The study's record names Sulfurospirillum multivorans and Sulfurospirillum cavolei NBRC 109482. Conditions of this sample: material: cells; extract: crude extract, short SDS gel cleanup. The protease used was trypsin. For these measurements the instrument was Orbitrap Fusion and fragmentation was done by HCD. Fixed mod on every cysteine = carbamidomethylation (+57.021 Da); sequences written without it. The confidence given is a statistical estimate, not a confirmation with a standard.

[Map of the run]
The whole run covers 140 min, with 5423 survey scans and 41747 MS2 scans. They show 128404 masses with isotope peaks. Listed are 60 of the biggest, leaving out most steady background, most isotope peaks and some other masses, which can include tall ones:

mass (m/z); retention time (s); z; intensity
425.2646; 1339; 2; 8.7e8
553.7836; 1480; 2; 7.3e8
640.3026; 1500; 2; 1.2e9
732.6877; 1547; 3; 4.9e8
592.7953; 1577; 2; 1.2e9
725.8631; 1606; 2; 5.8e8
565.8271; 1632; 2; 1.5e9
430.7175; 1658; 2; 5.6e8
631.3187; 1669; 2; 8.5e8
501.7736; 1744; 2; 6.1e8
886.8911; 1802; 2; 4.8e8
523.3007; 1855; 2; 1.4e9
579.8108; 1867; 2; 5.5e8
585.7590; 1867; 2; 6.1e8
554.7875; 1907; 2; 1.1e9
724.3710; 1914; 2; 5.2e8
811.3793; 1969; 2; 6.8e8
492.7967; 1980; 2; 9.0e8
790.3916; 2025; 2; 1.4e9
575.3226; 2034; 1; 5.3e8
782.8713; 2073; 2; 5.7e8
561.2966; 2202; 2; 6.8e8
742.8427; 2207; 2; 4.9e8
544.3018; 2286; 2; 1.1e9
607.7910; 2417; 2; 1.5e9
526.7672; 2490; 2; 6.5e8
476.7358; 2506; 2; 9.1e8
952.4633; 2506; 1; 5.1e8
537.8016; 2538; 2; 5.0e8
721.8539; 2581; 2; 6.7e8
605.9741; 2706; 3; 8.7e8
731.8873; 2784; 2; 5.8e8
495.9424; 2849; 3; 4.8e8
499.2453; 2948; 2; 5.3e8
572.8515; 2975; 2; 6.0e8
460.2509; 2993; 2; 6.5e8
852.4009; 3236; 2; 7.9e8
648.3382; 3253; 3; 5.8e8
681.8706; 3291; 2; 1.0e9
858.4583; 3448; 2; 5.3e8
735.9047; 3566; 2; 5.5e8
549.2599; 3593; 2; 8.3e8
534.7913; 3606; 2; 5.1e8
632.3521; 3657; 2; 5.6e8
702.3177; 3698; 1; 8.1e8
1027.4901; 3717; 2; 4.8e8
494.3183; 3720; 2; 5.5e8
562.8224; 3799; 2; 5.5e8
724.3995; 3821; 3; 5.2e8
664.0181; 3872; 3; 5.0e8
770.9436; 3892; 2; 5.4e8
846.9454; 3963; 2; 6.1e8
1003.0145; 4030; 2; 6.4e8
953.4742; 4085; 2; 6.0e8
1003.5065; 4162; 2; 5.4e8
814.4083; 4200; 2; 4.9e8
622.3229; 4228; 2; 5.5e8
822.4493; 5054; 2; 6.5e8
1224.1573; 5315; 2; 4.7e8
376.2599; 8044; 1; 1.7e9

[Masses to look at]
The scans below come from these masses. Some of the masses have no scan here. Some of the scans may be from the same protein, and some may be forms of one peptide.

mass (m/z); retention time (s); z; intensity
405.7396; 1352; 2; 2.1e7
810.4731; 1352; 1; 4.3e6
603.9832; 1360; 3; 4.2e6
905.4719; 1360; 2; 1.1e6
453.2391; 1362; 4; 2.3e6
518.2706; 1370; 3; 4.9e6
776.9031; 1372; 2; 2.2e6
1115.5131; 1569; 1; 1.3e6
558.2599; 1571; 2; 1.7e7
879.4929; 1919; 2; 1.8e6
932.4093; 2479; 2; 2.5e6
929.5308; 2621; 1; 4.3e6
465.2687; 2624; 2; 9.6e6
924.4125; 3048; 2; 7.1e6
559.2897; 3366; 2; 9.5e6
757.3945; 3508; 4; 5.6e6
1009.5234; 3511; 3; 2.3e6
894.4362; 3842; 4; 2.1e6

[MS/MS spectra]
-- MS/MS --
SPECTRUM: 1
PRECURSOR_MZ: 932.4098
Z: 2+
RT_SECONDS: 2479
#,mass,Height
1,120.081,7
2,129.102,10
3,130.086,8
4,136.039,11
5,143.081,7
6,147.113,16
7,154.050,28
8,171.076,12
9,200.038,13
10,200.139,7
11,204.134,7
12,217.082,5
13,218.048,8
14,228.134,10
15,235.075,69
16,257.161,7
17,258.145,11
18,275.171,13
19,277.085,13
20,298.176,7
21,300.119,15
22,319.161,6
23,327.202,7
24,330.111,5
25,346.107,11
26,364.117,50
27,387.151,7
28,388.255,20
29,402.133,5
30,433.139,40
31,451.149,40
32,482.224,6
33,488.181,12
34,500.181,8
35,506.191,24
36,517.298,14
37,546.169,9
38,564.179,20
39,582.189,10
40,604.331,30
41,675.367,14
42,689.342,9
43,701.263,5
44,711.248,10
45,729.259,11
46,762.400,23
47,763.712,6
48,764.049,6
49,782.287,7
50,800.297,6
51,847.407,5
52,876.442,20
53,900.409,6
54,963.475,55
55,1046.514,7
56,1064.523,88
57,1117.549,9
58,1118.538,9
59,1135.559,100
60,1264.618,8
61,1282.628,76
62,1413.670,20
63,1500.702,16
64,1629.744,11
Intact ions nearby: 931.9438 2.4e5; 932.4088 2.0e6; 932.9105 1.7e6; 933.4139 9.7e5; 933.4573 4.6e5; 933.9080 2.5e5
Assignments: y1 +K at 147.113; y2 +Q at 275.171; y3 +L at 388.255; y4 +E at 517.298; y5 +S at 604.331; y6 +A at 675.367; y7 +S at 762.400; y8 +N at 876.442; y9 +S at 963.475; y10 +T at 1064.523; y11 +A at 1135.559; y12 +F at 1282.628; y13 +M at 1413.670; y14 +S at 1500.702; y15 +E at 1629.744; b2 +SM[+15.9949] at 235.075; b3 +E at 364.117; b4 +S at 451.149; b5 +M at 582.189; b6 +F at 729.259; b7 +A at 800.297; y1-H2O at 129.102; y1-NH3 at 130.086; y2-H2O at 257.161; y2-NH3 at 258.145; y10-H2O at 1046.514; y11-H2O at 1117.549; y11-NH3 at 1118.538; y12-H2O at 1264.618; b2-CH4SO at 171.076; b3-CH4SO at 300.119; b3-H2O at 346.107; b4-CH4SO at 387.151; b4-H2O at 433.139; b5-H2O at 564.179; b6-H2O at 711.248; b7-H2O at 782.287; a6 at 701.263; precursor-CH4SO²⁺ at 900.409; ES internal at 217.082; M[+15.9949]E internal at 277.085; F immonium at 120.081
Peptide: SM[+15.9949]ESMFATSNSASELQK - firm, 99%
From: Translation initiation factor IF-2 (infB, A0AA86AJJ8)

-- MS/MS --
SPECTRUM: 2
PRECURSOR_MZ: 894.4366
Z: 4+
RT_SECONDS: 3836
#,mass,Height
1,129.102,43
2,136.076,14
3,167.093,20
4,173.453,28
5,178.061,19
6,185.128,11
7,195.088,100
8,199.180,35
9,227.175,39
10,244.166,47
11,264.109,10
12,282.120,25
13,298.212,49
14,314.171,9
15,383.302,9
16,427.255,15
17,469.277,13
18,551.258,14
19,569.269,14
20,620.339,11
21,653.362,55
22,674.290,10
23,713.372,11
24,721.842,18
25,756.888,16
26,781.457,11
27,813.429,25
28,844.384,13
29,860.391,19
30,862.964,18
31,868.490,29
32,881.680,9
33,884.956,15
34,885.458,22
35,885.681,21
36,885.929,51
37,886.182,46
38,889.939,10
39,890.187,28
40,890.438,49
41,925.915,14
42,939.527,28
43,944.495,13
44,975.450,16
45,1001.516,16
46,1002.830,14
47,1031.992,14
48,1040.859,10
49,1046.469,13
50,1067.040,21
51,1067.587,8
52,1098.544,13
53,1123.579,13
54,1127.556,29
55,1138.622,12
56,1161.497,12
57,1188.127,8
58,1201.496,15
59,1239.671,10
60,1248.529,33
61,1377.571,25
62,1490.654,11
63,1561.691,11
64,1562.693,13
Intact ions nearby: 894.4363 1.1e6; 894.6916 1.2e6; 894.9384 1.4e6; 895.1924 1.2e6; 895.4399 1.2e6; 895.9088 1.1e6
Assignments: y2 +PK at 244.166; y4 +PQ at 469.277; y6 +PS at 653.362; y7 +K at 781.457; y8 +S at 868.490; y9 +A at 939.527; y10 +Q at 1067.587; y11 +A at 1138.622; y12 +T at 1239.671; y12²⁺ at 620.339; y14²⁺ +GE at 713.372; y15²⁺ +S at 756.888; y16²⁺ +L at 813.429; y17²⁺ +V at 862.964; y18²⁺ +Y at 944.495; y19²⁺ +N at 1001.516; y20²⁺ +M at 1067.040; y21²⁺ +L at 1123.579; y28³⁺ at 1002.830; y31³⁺ +SSI at 1098.544; y32³⁺ +S at 1127.556; b2 +GH at 195.088; b3 +S at 282.120; b6 +SSI at 569.269; b12 at 1201.496; b14²⁺ +KL at 721.842; b16²⁺ +MN at 844.384; b17²⁺ +Y at 925.915; b18²⁺ +V at 975.450; b19²⁺ +L at 1031.992; y1-H2O at 129.102; b3-H2O at 264.109; b6-H2O at 551.258; a2 at 167.093; precursor-H2O⁴⁺ at 889.939; precursor-NH3⁴⁺ at 890.187; Y immonium at 136.076; precursor-NH3⁴⁺ iso1 at 890.438
Peptide: GHSSSISTEDAEKLMNYVLSGETAQASKPSPQPK - firm, 99%
From: Translation initiation factor IF-2 (infB, A0AA86AJJ8)

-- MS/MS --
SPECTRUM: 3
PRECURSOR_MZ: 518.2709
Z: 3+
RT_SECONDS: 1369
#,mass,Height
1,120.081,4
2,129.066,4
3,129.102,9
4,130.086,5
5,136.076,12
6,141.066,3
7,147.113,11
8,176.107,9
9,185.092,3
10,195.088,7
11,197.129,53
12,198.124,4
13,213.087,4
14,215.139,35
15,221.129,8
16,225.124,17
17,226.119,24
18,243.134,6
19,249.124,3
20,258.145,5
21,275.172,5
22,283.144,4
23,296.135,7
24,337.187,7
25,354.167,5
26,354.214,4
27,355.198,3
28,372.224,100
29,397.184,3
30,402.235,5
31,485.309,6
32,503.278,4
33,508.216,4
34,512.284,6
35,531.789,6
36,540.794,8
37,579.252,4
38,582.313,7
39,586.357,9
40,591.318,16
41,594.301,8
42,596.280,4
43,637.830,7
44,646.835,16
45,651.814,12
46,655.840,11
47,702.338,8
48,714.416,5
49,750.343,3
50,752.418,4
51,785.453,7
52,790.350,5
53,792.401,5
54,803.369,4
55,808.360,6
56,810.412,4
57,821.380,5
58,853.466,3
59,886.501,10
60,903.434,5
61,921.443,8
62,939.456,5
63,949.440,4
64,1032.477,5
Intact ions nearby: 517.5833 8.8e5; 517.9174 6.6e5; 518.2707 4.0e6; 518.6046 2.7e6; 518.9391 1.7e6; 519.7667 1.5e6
Assignments: y1 +K at 147.113; y2 +Q at 275.172; y3 +P at 372.224; y4 +I at 485.309; y5 +T at 586.357; y6 +Q at 714.416; y7 +A at 785.453; y8 +T at 886.501; y9²⁺ +H at 512.284; y10²⁺ +G at 540.794; y11²⁺ +T at 591.318; y12²⁺ +E at 655.840; b2 +EL at 243.134; y1-H2O at 129.102; y1-NH3 at 130.086; y2-NH3 at 258.145; y3-H2O at 354.214; y3-NH3 at 355.198; y9-H2O²⁺ at 503.278; y10-H2O²⁺ at 531.789; y11-H2O²⁺ at 582.313; y12-H2O²⁺ at 646.835; b2-H2O at 225.124; b3-H2O at 354.167; b7-H2O at 750.343; b8-H2O at 821.380; b9-H2O at 949.440; a2 at 215.139; GH internal at 195.088; PQ-CO internal at 198.124; PQ internal at 226.119; TGH internal at 296.135; TGHT internal at 397.184
Peptide: ELETGHTAQTIPQK - firm, 99%
From: Translation initiation factor IF-2 (infB, A0AA86AJJ8)

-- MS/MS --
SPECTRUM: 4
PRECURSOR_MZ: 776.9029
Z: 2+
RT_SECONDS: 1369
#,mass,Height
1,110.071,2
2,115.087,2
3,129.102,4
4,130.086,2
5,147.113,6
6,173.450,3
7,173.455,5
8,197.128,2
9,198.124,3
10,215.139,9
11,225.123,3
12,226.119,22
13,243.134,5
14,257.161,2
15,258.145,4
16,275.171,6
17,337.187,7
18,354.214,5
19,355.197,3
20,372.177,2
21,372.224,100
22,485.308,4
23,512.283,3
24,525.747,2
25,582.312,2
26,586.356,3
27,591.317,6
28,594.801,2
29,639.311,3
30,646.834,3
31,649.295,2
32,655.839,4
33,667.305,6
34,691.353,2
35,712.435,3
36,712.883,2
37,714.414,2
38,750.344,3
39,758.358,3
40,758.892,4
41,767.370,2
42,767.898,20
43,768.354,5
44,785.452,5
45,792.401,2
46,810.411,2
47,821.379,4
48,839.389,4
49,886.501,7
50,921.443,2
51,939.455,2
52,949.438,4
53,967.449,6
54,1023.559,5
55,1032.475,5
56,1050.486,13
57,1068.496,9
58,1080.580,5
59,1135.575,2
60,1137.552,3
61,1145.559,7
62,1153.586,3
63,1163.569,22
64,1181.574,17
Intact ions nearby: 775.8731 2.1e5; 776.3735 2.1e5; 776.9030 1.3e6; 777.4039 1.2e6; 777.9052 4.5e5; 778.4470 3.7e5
Same neutral mass as scan 3, in a different charge state and at about the same time. Shared peaks include scan 3's y4, y5, y6, y7, y8, y9²⁺, y11²⁺ and y12²⁺.
Assignments: y1 +K at 147.113; y2 +Q at 275.171; y3 +P at 372.224; y4 +I at 485.308; y5 +T at 586.356; y6 +Q at 714.414; y7 +A at 785.452; y8 +T at 886.501; y9 +H at 1023.559; y9²⁺ at 512.283; y10 +G at 1080.580; y11²⁺ +T at 591.317; y12²⁺ +E at 655.839; b2 +EL at 243.134; b3 +E at 372.177; b6 +TGH at 667.305; b7 +T at 768.354; b8 +A at 839.389; b9 +Q at 967.449; b10 +T at 1068.496; b11 +I at 1181.574; y1-H2O at 129.102; y1-NH3 at 130.086; y2-H2O at 257.161; y2-NH3 at 258.145; y3-H2O at 354.214; y3-NH3 at 355.197; y11-H2O²⁺ at 582.312; y12-H2O²⁺ at 646.834; b2-H2O at 225.123; b6-H2O at 649.295; b7-H2O at 750.344; b8-H2O at 821.379; b9-H2O at 949.438; b10-H2O at 1050.486; b10-H2O²⁺ at 525.747; b11-H2O at 1163.569; a2 at 215.139; a6 at 639.311; a9 at 939.455; a11 at 1153.586; precursor-H2O²⁺ at 767.898; PQ-CO internal at 198.124; PQ internal at 226.119; H immonium at 110.071
Peptide: ELETGHTAQTIPQK - firm, 99%
From: Translation initiation factor IF-2 (infB, A0AA86AJJ8)

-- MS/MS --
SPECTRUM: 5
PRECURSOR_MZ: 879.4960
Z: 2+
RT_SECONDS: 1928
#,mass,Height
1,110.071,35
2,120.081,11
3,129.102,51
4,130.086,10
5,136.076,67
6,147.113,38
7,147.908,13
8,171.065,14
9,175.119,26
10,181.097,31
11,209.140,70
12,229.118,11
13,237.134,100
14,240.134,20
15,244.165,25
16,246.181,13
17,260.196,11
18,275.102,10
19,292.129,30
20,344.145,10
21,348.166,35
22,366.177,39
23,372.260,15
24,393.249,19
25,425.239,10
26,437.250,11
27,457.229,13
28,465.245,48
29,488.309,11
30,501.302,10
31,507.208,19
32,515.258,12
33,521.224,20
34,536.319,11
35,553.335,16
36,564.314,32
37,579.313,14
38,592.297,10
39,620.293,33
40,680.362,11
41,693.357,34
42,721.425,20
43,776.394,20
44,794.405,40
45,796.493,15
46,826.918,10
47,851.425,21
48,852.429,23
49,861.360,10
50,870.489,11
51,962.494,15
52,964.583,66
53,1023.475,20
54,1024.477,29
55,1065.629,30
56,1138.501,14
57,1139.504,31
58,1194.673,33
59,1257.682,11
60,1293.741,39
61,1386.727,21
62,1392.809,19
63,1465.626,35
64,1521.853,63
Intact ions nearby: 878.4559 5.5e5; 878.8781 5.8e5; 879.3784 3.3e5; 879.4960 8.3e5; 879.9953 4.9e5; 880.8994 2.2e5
Assignments: y1 +K at 147.113; y2 +P at 244.165; y3 +K at 372.260; y4 +E at 501.302; y7 +PVV at 796.493; y9 +PA at 964.583; y10 +T at 1065.629; y11 +E at 1194.673; y12 +V at 1293.741; y13 +V at 1392.809; y14 +E at 1521.853; b2 +HV at 237.134; b3 +E at 366.177; b4 +V at 465.245; b5 +V at 564.314; b6 +E at 693.357; b7 +T at 794.405; b9 +PA at 962.494; b12 +PVV at 1257.682; b13 +E at 1386.727; y1-H2O at 129.102; y1-NH3 at 130.086; b3-H2O at 348.166; b7-H2O at 776.394; a2 at 209.140; a4 at 437.250; a5 at 536.319; precursor-H2O²⁺ at 870.489; VE internal at 229.118; PVVE internal at 425.239; EVVE internal at 457.229; PVVEK internal at 553.335; H immonium at 110.071
Peptide: HVEVVETPAPVVEKPK - firm, 99%
From: Translation initiation factor IF-2 (infB, A0AA86AJJ8)

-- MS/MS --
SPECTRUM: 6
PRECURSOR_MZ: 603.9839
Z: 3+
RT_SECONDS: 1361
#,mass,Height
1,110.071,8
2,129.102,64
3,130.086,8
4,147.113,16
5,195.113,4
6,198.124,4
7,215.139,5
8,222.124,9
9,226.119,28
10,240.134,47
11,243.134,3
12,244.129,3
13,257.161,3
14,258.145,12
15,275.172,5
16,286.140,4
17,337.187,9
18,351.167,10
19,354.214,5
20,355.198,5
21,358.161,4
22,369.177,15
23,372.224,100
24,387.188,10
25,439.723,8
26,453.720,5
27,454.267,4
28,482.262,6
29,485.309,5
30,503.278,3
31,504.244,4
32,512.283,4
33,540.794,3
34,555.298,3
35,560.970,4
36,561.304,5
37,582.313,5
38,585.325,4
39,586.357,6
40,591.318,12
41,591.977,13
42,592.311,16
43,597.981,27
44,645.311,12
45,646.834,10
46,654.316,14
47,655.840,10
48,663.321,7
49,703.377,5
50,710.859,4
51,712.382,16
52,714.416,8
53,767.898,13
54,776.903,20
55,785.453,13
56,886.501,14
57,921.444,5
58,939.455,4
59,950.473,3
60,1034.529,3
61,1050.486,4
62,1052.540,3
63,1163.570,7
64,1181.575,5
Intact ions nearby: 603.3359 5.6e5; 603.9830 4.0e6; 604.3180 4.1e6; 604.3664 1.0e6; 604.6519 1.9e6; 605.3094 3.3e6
Relative to scan 4, this peptide measures about 257.14 Da heavier. Shared peaks include scan 4's y4, y5, y6, y7, y8, y9²⁺, y11²⁺ and y12²⁺.
Assignments: y1 +K at 147.113; y2 +Q at 275.172; y3 +P at 372.224; y4 +I at 485.309; y5 +T at 586.357; y6 +Q at 714.416; y7 +A at 785.453; y8 +T at 886.501; y9²⁺ +H at 512.283; y10²⁺ +G at 540.794; y11²⁺ +T at 591.318; y12²⁺ +E at 655.840; y13²⁺ +L at 712.382; y14²⁺ +E at 776.903; y15³⁺ +K at 560.970; b2 +EK at 258.145; b3 +E at 387.188; b12²⁺ at 663.321; y1-H2O at 129.102; y1-NH3 at 130.086; y2-H2O at 257.161; y3-H2O at 354.214; y3-NH3 at 355.198; y9-H2O²⁺ at 503.278; y11-H2O²⁺ at 582.313; y12-H2O²⁺ at 646.834; y13-H2O²⁺ at 703.377; y14-H2O²⁺ at 767.898; b2-H2O at 240.134; b3-H2O at 369.177; b4-H2O at 482.262; b8-H2O²⁺ at 453.720; b9-H2O²⁺ at 504.244; b12-H2O²⁺ at 654.316; b13-H2O²⁺ at 710.859; precursor-H2O³⁺ at 597.981; PQ-CO internal at 198.124; TI internal at 215.139; PQ internal at 226.119; EL internal at 243.134; H immonium at 110.071; y15³⁺ iso1 at 561.304
Peptide: EKELETGHTAQTIPQK - firm, 99%
From: Translation initiation factor IF-2 (infB, A0AA86AJJ8)

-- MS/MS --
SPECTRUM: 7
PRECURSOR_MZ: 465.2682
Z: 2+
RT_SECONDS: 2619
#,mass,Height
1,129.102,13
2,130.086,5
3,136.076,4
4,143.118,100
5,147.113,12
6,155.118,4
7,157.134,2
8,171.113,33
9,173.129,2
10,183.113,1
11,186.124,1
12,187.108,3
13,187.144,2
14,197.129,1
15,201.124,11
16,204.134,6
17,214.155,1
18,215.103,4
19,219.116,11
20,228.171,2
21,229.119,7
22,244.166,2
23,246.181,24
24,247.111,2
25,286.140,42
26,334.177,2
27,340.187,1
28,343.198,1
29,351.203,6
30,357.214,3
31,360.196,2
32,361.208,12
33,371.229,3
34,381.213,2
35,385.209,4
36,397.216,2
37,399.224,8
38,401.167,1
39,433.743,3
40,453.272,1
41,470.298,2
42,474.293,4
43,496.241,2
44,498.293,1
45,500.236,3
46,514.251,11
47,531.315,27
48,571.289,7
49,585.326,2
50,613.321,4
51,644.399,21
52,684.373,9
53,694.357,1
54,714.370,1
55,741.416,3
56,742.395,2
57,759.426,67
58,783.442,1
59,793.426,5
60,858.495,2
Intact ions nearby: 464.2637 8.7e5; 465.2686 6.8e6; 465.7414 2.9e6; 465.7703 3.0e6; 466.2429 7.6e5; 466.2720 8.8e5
Assignments: y1 +K at 147.113; y2 +V at 246.181; y3 +D at 361.208; y4 +L at 474.293; y5 +G at 531.315; y6 +L at 644.399; y7 +D at 759.426; y8 +V at 858.495; b2 +AV at 171.113; b3 +D at 286.140; b4 +L at 399.224; y1-H2O at 129.102; y1-NH3 at 130.086; y2-H2O at 228.171; y3-H2O at 343.198; y7-H2O at 741.416; y7-NH3 at 742.395; b4-H2O at 381.213; a2 at 143.118; a4 at 371.229; VD-CO internal at 187.108; DL-CO internal at 201.124; VD internal at 215.103; DL internal at 229.119; VDLG internal at 385.209
Peptide: AVDLGLDVK - firm, 99%
From: Translation initiation factor IF-2 (infB, A0AA86AJJ8)

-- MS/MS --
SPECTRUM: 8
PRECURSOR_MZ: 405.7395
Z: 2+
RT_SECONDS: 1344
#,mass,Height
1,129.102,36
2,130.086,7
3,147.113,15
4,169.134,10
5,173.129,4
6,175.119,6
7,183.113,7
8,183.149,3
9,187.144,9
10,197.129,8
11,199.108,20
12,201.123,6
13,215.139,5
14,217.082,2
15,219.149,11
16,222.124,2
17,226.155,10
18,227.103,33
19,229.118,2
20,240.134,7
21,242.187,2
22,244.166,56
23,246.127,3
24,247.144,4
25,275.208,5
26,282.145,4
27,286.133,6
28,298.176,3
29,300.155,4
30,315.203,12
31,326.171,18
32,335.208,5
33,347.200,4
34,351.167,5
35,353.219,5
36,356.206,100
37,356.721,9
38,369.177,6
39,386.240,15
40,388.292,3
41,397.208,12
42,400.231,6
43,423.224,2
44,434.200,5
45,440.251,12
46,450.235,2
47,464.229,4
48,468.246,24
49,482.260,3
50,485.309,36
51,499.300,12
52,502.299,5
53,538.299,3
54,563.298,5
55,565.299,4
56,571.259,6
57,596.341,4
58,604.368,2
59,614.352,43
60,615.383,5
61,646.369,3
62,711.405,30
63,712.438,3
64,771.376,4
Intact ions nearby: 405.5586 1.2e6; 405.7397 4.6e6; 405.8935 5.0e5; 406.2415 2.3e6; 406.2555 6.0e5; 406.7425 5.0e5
Assignments: y1 +K at 147.113; y2 +P at 244.166; y3 +A at 315.203; y4 +A at 386.240; y5 +V at 485.309; y6 +E at 614.352; y7 +P at 711.405; y7²⁺ at 356.206; b2 +VP at 197.129; b3 +E at 326.171; y1-H2O at 129.102; y1-NH3 at 130.086; y2-H2O at 226.155; y6-H2O at 596.341; y7-H2O²⁺ at 347.200; a2 at 169.134; a3 at 298.176; PE-CO internal at 199.108; EV-CO internal at 201.123; PE internal at 227.103; EV internal at 229.118; AAP internal at 240.134; EVA-H2O internal at 282.145; EVA internal at 300.155; PEVA internal at 397.208; PEVAA internal at 468.246; PEVAAP internal at 565.299
Peptide: VPEVAAPK - firm, 99%
From: Translation initiation factor IF-2 (infB, A0AA86AJJ8)

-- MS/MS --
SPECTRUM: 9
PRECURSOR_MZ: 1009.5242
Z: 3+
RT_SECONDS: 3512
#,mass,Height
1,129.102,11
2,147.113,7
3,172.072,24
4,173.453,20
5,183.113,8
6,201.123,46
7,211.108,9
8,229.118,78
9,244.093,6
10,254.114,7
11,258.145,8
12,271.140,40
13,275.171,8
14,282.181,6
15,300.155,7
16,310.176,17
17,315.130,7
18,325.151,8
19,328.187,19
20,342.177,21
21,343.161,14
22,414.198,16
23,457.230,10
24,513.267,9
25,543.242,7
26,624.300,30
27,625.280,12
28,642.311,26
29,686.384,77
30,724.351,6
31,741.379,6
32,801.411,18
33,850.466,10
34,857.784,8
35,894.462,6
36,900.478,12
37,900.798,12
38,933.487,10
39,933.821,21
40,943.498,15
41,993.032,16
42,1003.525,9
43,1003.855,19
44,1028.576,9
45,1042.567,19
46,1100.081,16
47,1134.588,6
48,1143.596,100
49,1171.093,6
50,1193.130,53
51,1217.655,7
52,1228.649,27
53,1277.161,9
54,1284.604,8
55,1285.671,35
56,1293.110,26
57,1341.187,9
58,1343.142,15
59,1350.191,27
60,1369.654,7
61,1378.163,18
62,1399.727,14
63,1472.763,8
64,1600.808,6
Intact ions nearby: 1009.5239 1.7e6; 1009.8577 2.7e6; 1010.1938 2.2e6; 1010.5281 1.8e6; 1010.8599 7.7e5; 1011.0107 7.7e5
Assignments: y1 +K at 147.113; y2 +Q at 275.171; y6 at 686.384; y7 +D at 801.411; y8 +V at 900.478; y9 +K at 1028.576; y10 +D at 1143.596; y13 +ETV at 1472.763; y15²⁺ +KV at 850.466; y17²⁺ +AD at 943.498; y18²⁺ +V at 993.032; y19²⁺ +V at 1042.567; y20²⁺ +D at 1100.081; y22²⁺ +VS at 1193.130; y23²⁺ +A at 1228.649; y24²⁺ +N at 1285.671; y25²⁺ +E at 1350.191; y26²⁺ +V at 1399.727; b2 +EV at 229.118; b3 +V at 328.187; b4 +E at 457.230; b6 +NA at 642.311; b7 +V at 741.379; b22²⁺ at 1171.093; y1-H2O at 129.102; y2-NH3 at 258.145; y21-H2O²⁺ at 1134.588; y24-NH3²⁺ at 1277.161; y25-H2O²⁺ at 1341.187; b2-H2O at 211.108; b3-H2O at 310.176; b6-H2O at 624.300; b6-NH3 at 625.280; b7-NH3 at 724.351; b18-H2O²⁺ at 933.487; a2 at 201.123; precursor-H2O³⁺ at 1003.525; precursor-NH3³⁺ at 1003.855; EN internal at 244.093; ENA internal at 315.130; VEN-H2O internal at 325.151; NVQ internal at 342.177; VEN internal at 343.161; VENA internal at 414.198
Peptide: EVVENAVSDVVADKVETVDKVDPTNVQK - firm, 99%
From: Translation initiation factor IF-2 (infB, A0AA86AJJ8)

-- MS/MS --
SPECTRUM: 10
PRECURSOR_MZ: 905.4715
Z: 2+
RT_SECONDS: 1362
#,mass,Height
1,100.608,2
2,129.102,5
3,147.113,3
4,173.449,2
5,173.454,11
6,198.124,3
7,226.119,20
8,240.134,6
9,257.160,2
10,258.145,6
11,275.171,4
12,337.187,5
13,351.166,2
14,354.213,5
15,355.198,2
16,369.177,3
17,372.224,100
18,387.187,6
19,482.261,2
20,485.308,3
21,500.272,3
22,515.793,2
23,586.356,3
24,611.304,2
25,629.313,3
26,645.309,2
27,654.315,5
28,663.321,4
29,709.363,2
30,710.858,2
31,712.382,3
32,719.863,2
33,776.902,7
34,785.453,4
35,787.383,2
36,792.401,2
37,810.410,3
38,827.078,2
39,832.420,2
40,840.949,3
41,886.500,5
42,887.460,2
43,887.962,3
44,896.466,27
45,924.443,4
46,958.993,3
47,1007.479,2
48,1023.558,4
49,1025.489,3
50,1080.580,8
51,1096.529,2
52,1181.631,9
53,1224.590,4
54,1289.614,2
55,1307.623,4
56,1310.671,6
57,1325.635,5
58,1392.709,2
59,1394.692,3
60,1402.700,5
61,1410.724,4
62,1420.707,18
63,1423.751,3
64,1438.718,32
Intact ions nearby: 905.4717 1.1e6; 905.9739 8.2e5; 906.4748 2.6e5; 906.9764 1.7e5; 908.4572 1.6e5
The same neutral mass as scan 6, in a different charge state and at about the same time. The peaks in common include scan 6's y2, y3, y4, y5, y7, y8, y13²⁺ and y14²⁺.
Assignments: y1 +K at 147.113; y2 +Q at 275.171; y3 +P at 372.224; y4 +I at 485.308; y5 +T at 586.356; y7 +AQ at 785.453; y8 +T at 886.500; y9 +H at 1023.558; y10 +G at 1080.580; y11 +T at 1181.631; y12 +E at 1310.671; y13 +L at 1423.751; y13²⁺ at 712.382; y14²⁺ +E at 776.902; y15²⁺ +K at 840.949; b2 +EK at 258.145; b3 +E at 387.187; b4 +L at 500.272; b5 +E at 629.313; b7 +TG at 787.383; b8 +H at 924.443; b9 +T at 1025.489; b10 +A at 1096.529; b11 +Q at 1224.590; b12 +T at 1325.635; b12²⁺ at 663.321; b13 +I at 1438.718; b13²⁺ at 719.863; b15²⁺ +PQ at 832.420; y1-H2O at 129.102; y2-H2O at 257.160; y3-H2O at 354.213; y3-NH3 at 355.198; b2-H2O at 240.134; b3-H2O at 369.177; b4-H2O at 482.261; b5-H2O at 611.304; b9-H2O at 1007.479; b12-H2O at 1307.623; b12-H2O²⁺ at 654.315; b13-H2O at 1420.707; b13-H2O²⁺ at 710.858; a13 at 1410.724; precursor-H2O²⁺ at 896.466; PQ-CO internal at 198.124; PQ internal at 226.119
Peptide: EKELETGHTAQTIPQK - firm, 99%
From: Translation initiation factor IF-2 (infB, A0AA86AJJ8)

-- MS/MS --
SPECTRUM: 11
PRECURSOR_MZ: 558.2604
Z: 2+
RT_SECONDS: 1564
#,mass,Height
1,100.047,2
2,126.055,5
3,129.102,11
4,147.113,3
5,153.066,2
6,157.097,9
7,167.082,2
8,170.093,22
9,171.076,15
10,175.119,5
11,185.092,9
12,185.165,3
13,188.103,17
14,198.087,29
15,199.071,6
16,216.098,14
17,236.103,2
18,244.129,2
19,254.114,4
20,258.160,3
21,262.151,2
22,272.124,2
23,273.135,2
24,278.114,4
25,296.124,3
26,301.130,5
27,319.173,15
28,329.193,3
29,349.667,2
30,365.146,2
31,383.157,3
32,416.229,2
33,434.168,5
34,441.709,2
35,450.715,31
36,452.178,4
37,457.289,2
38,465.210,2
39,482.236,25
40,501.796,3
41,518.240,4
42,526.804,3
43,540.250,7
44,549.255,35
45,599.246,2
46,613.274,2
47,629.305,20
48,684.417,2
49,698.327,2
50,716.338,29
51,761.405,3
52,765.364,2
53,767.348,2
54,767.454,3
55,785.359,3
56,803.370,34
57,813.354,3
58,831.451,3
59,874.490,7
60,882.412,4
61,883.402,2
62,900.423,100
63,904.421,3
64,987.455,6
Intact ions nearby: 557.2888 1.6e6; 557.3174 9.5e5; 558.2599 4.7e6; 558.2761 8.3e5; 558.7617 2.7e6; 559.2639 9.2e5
Assignments: y1 +R at 175.119; y2 +S at 262.151; y3 +G at 319.173; y4 +Y at 482.236; y5 +F at 629.305; y6 +S at 716.338; y7 +S at 803.370; y8 +P at 900.423; y8²⁺ at 450.715; y9 +S at 987.455; b2 +QS at 216.098; y4-NH3 at 465.210; y6-H2O at 698.327; y6-H2O²⁺ at 349.667; y7-H2O at 785.359; y8-H2O at 882.412; y8-NH3 at 883.402; y8-H2O²⁺ at 441.709; b2-H2O at 198.087; b2-NH3 at 199.071; b3-NH3 at 296.124; b4-NH3 at 383.157; a2 at 188.103; precursor-H2O²⁺ at 549.255; SP-CO internal at 157.097; SP-H2O internal at 167.082; SP internal at 185.092; SPS-H2O internal at 254.114; SPS internal at 272.124
Peptide: QSPSSFYGSR - firm, 99%
From: Translation initiation factor IF-2 (infB, A0AA86AJJ8)

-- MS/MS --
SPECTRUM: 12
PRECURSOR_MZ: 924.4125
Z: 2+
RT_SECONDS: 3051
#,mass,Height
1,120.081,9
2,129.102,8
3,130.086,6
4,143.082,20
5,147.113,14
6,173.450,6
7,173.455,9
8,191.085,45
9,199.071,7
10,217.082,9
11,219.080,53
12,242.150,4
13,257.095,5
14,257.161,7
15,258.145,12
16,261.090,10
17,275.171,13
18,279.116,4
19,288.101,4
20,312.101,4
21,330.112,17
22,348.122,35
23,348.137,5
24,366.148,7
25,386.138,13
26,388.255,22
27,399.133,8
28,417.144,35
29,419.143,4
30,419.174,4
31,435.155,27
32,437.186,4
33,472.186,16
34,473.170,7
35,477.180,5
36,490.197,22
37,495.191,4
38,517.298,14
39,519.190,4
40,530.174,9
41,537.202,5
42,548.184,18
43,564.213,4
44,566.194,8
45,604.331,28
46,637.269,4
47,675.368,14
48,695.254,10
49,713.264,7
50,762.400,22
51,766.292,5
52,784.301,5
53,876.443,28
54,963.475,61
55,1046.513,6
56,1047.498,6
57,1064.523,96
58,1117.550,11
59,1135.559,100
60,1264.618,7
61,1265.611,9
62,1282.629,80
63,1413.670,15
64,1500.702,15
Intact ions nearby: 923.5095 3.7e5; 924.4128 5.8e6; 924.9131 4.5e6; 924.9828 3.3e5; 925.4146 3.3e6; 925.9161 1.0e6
Compared with scan 1, this peptide measures about 15.99 Da lighter. The peaks in common include scan 1's y7, y8, y9, y10, y11, y12, y13 and y14. Moved by the same mass: scan 1's b2 to 219.080, b3 to 348.122, b4 to 435.155, b5 to 566.194, b6 to 713.264.
Assignments: y1 +K at 147.113; y2 +Q at 275.171; y3 +L at 388.255; y4 +E at 517.298; y5 +S at 604.331; y6 +A at 675.368; y7 +S at 762.400; y8 +N at 876.443; y9 +S at 963.475; y10 +T at 1064.523; y11 +A at 1135.559; y12 +F at 1282.629; y13 +M at 1413.670; y14 +S at 1500.702; b2 +SM at 219.080; b3 +E at 348.122; b4 +S at 435.155; b5 +M at 566.194; b6 +F at 713.264; b7 +A at 784.301; y1-H2O at 129.102; y1-NH3 at 130.086; y2-H2O at 257.161; y2-NH3 at 258.145; y10-H2O at 1046.513; y10-NH3 at 1047.498; y11-H2O at 1117.550; y12-H2O at 1264.618; y12-NH3 at 1265.611; b3-H2O at 330.112; b4-H2O at 417.144; b5-H2O at 548.184; b6-H2O at 695.254; b7-H2O at 766.292; a2 at 191.085; ES-H2O internal at 199.071; ES internal at 217.082; LQ internal at 242.150; ME internal at 261.090; MF internal at 279.116; SMF-H2O internal at 348.137; SMF internal at 366.148; SMFA internal at 437.186; ESMF internal at 495.191; F immonium at 120.081
Peptide: SMESMFATSNSASELQK - firm, 99%
From: Translation initiation factor IF-2 (infB, A0AA86AJJ8)

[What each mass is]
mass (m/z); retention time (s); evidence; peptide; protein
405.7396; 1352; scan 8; VPEVAAPK; infB
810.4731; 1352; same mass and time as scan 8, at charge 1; VPEVAAPK; infB
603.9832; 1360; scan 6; EKELETGHTAQTIPQK; infB
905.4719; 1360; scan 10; EKELETGHTAQTIPQK; infB
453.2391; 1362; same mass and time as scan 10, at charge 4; EKELETGHTAQTIPQK; infB
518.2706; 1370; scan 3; ELETGHTAQTIPQK; infB
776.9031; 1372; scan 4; ELETGHTAQTIPQK; infB
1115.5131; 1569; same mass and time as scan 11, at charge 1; QSPSSFYGSR; infB
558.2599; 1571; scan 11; QSPSSFYGSR; infB
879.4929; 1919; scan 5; HVEVVETPAPVVEKPK; infB
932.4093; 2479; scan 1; SM[+15.9949]ESMFATSNSASELQK; infB
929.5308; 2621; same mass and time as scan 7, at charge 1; AVDLGLDVK; infB
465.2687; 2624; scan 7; AVDLGLDVK; infB
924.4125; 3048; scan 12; SMESMFATSNSASELQK; infB
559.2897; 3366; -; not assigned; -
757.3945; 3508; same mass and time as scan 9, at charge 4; EVVENAVSDVVADKVETVDKVDPTNVQK; infB
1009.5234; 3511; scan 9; EVVENAVSDVVADKVETVDKVDPTNVQK; infB
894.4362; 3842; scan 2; GHSSSISTEDAEKLMNYVLSGETAQASKPSPQPK; infB

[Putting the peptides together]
- Scans 1, 2, 3, 4, 5, 6, 7, 8, 9, 10, 11 and 12: 9 peptides of Translation initiation factor IF-2 (infB, A0AA86AJJ8). These scans cover residues 24-66, 72-95, 101-144, 167-176 and 183-199 of its 885 residues.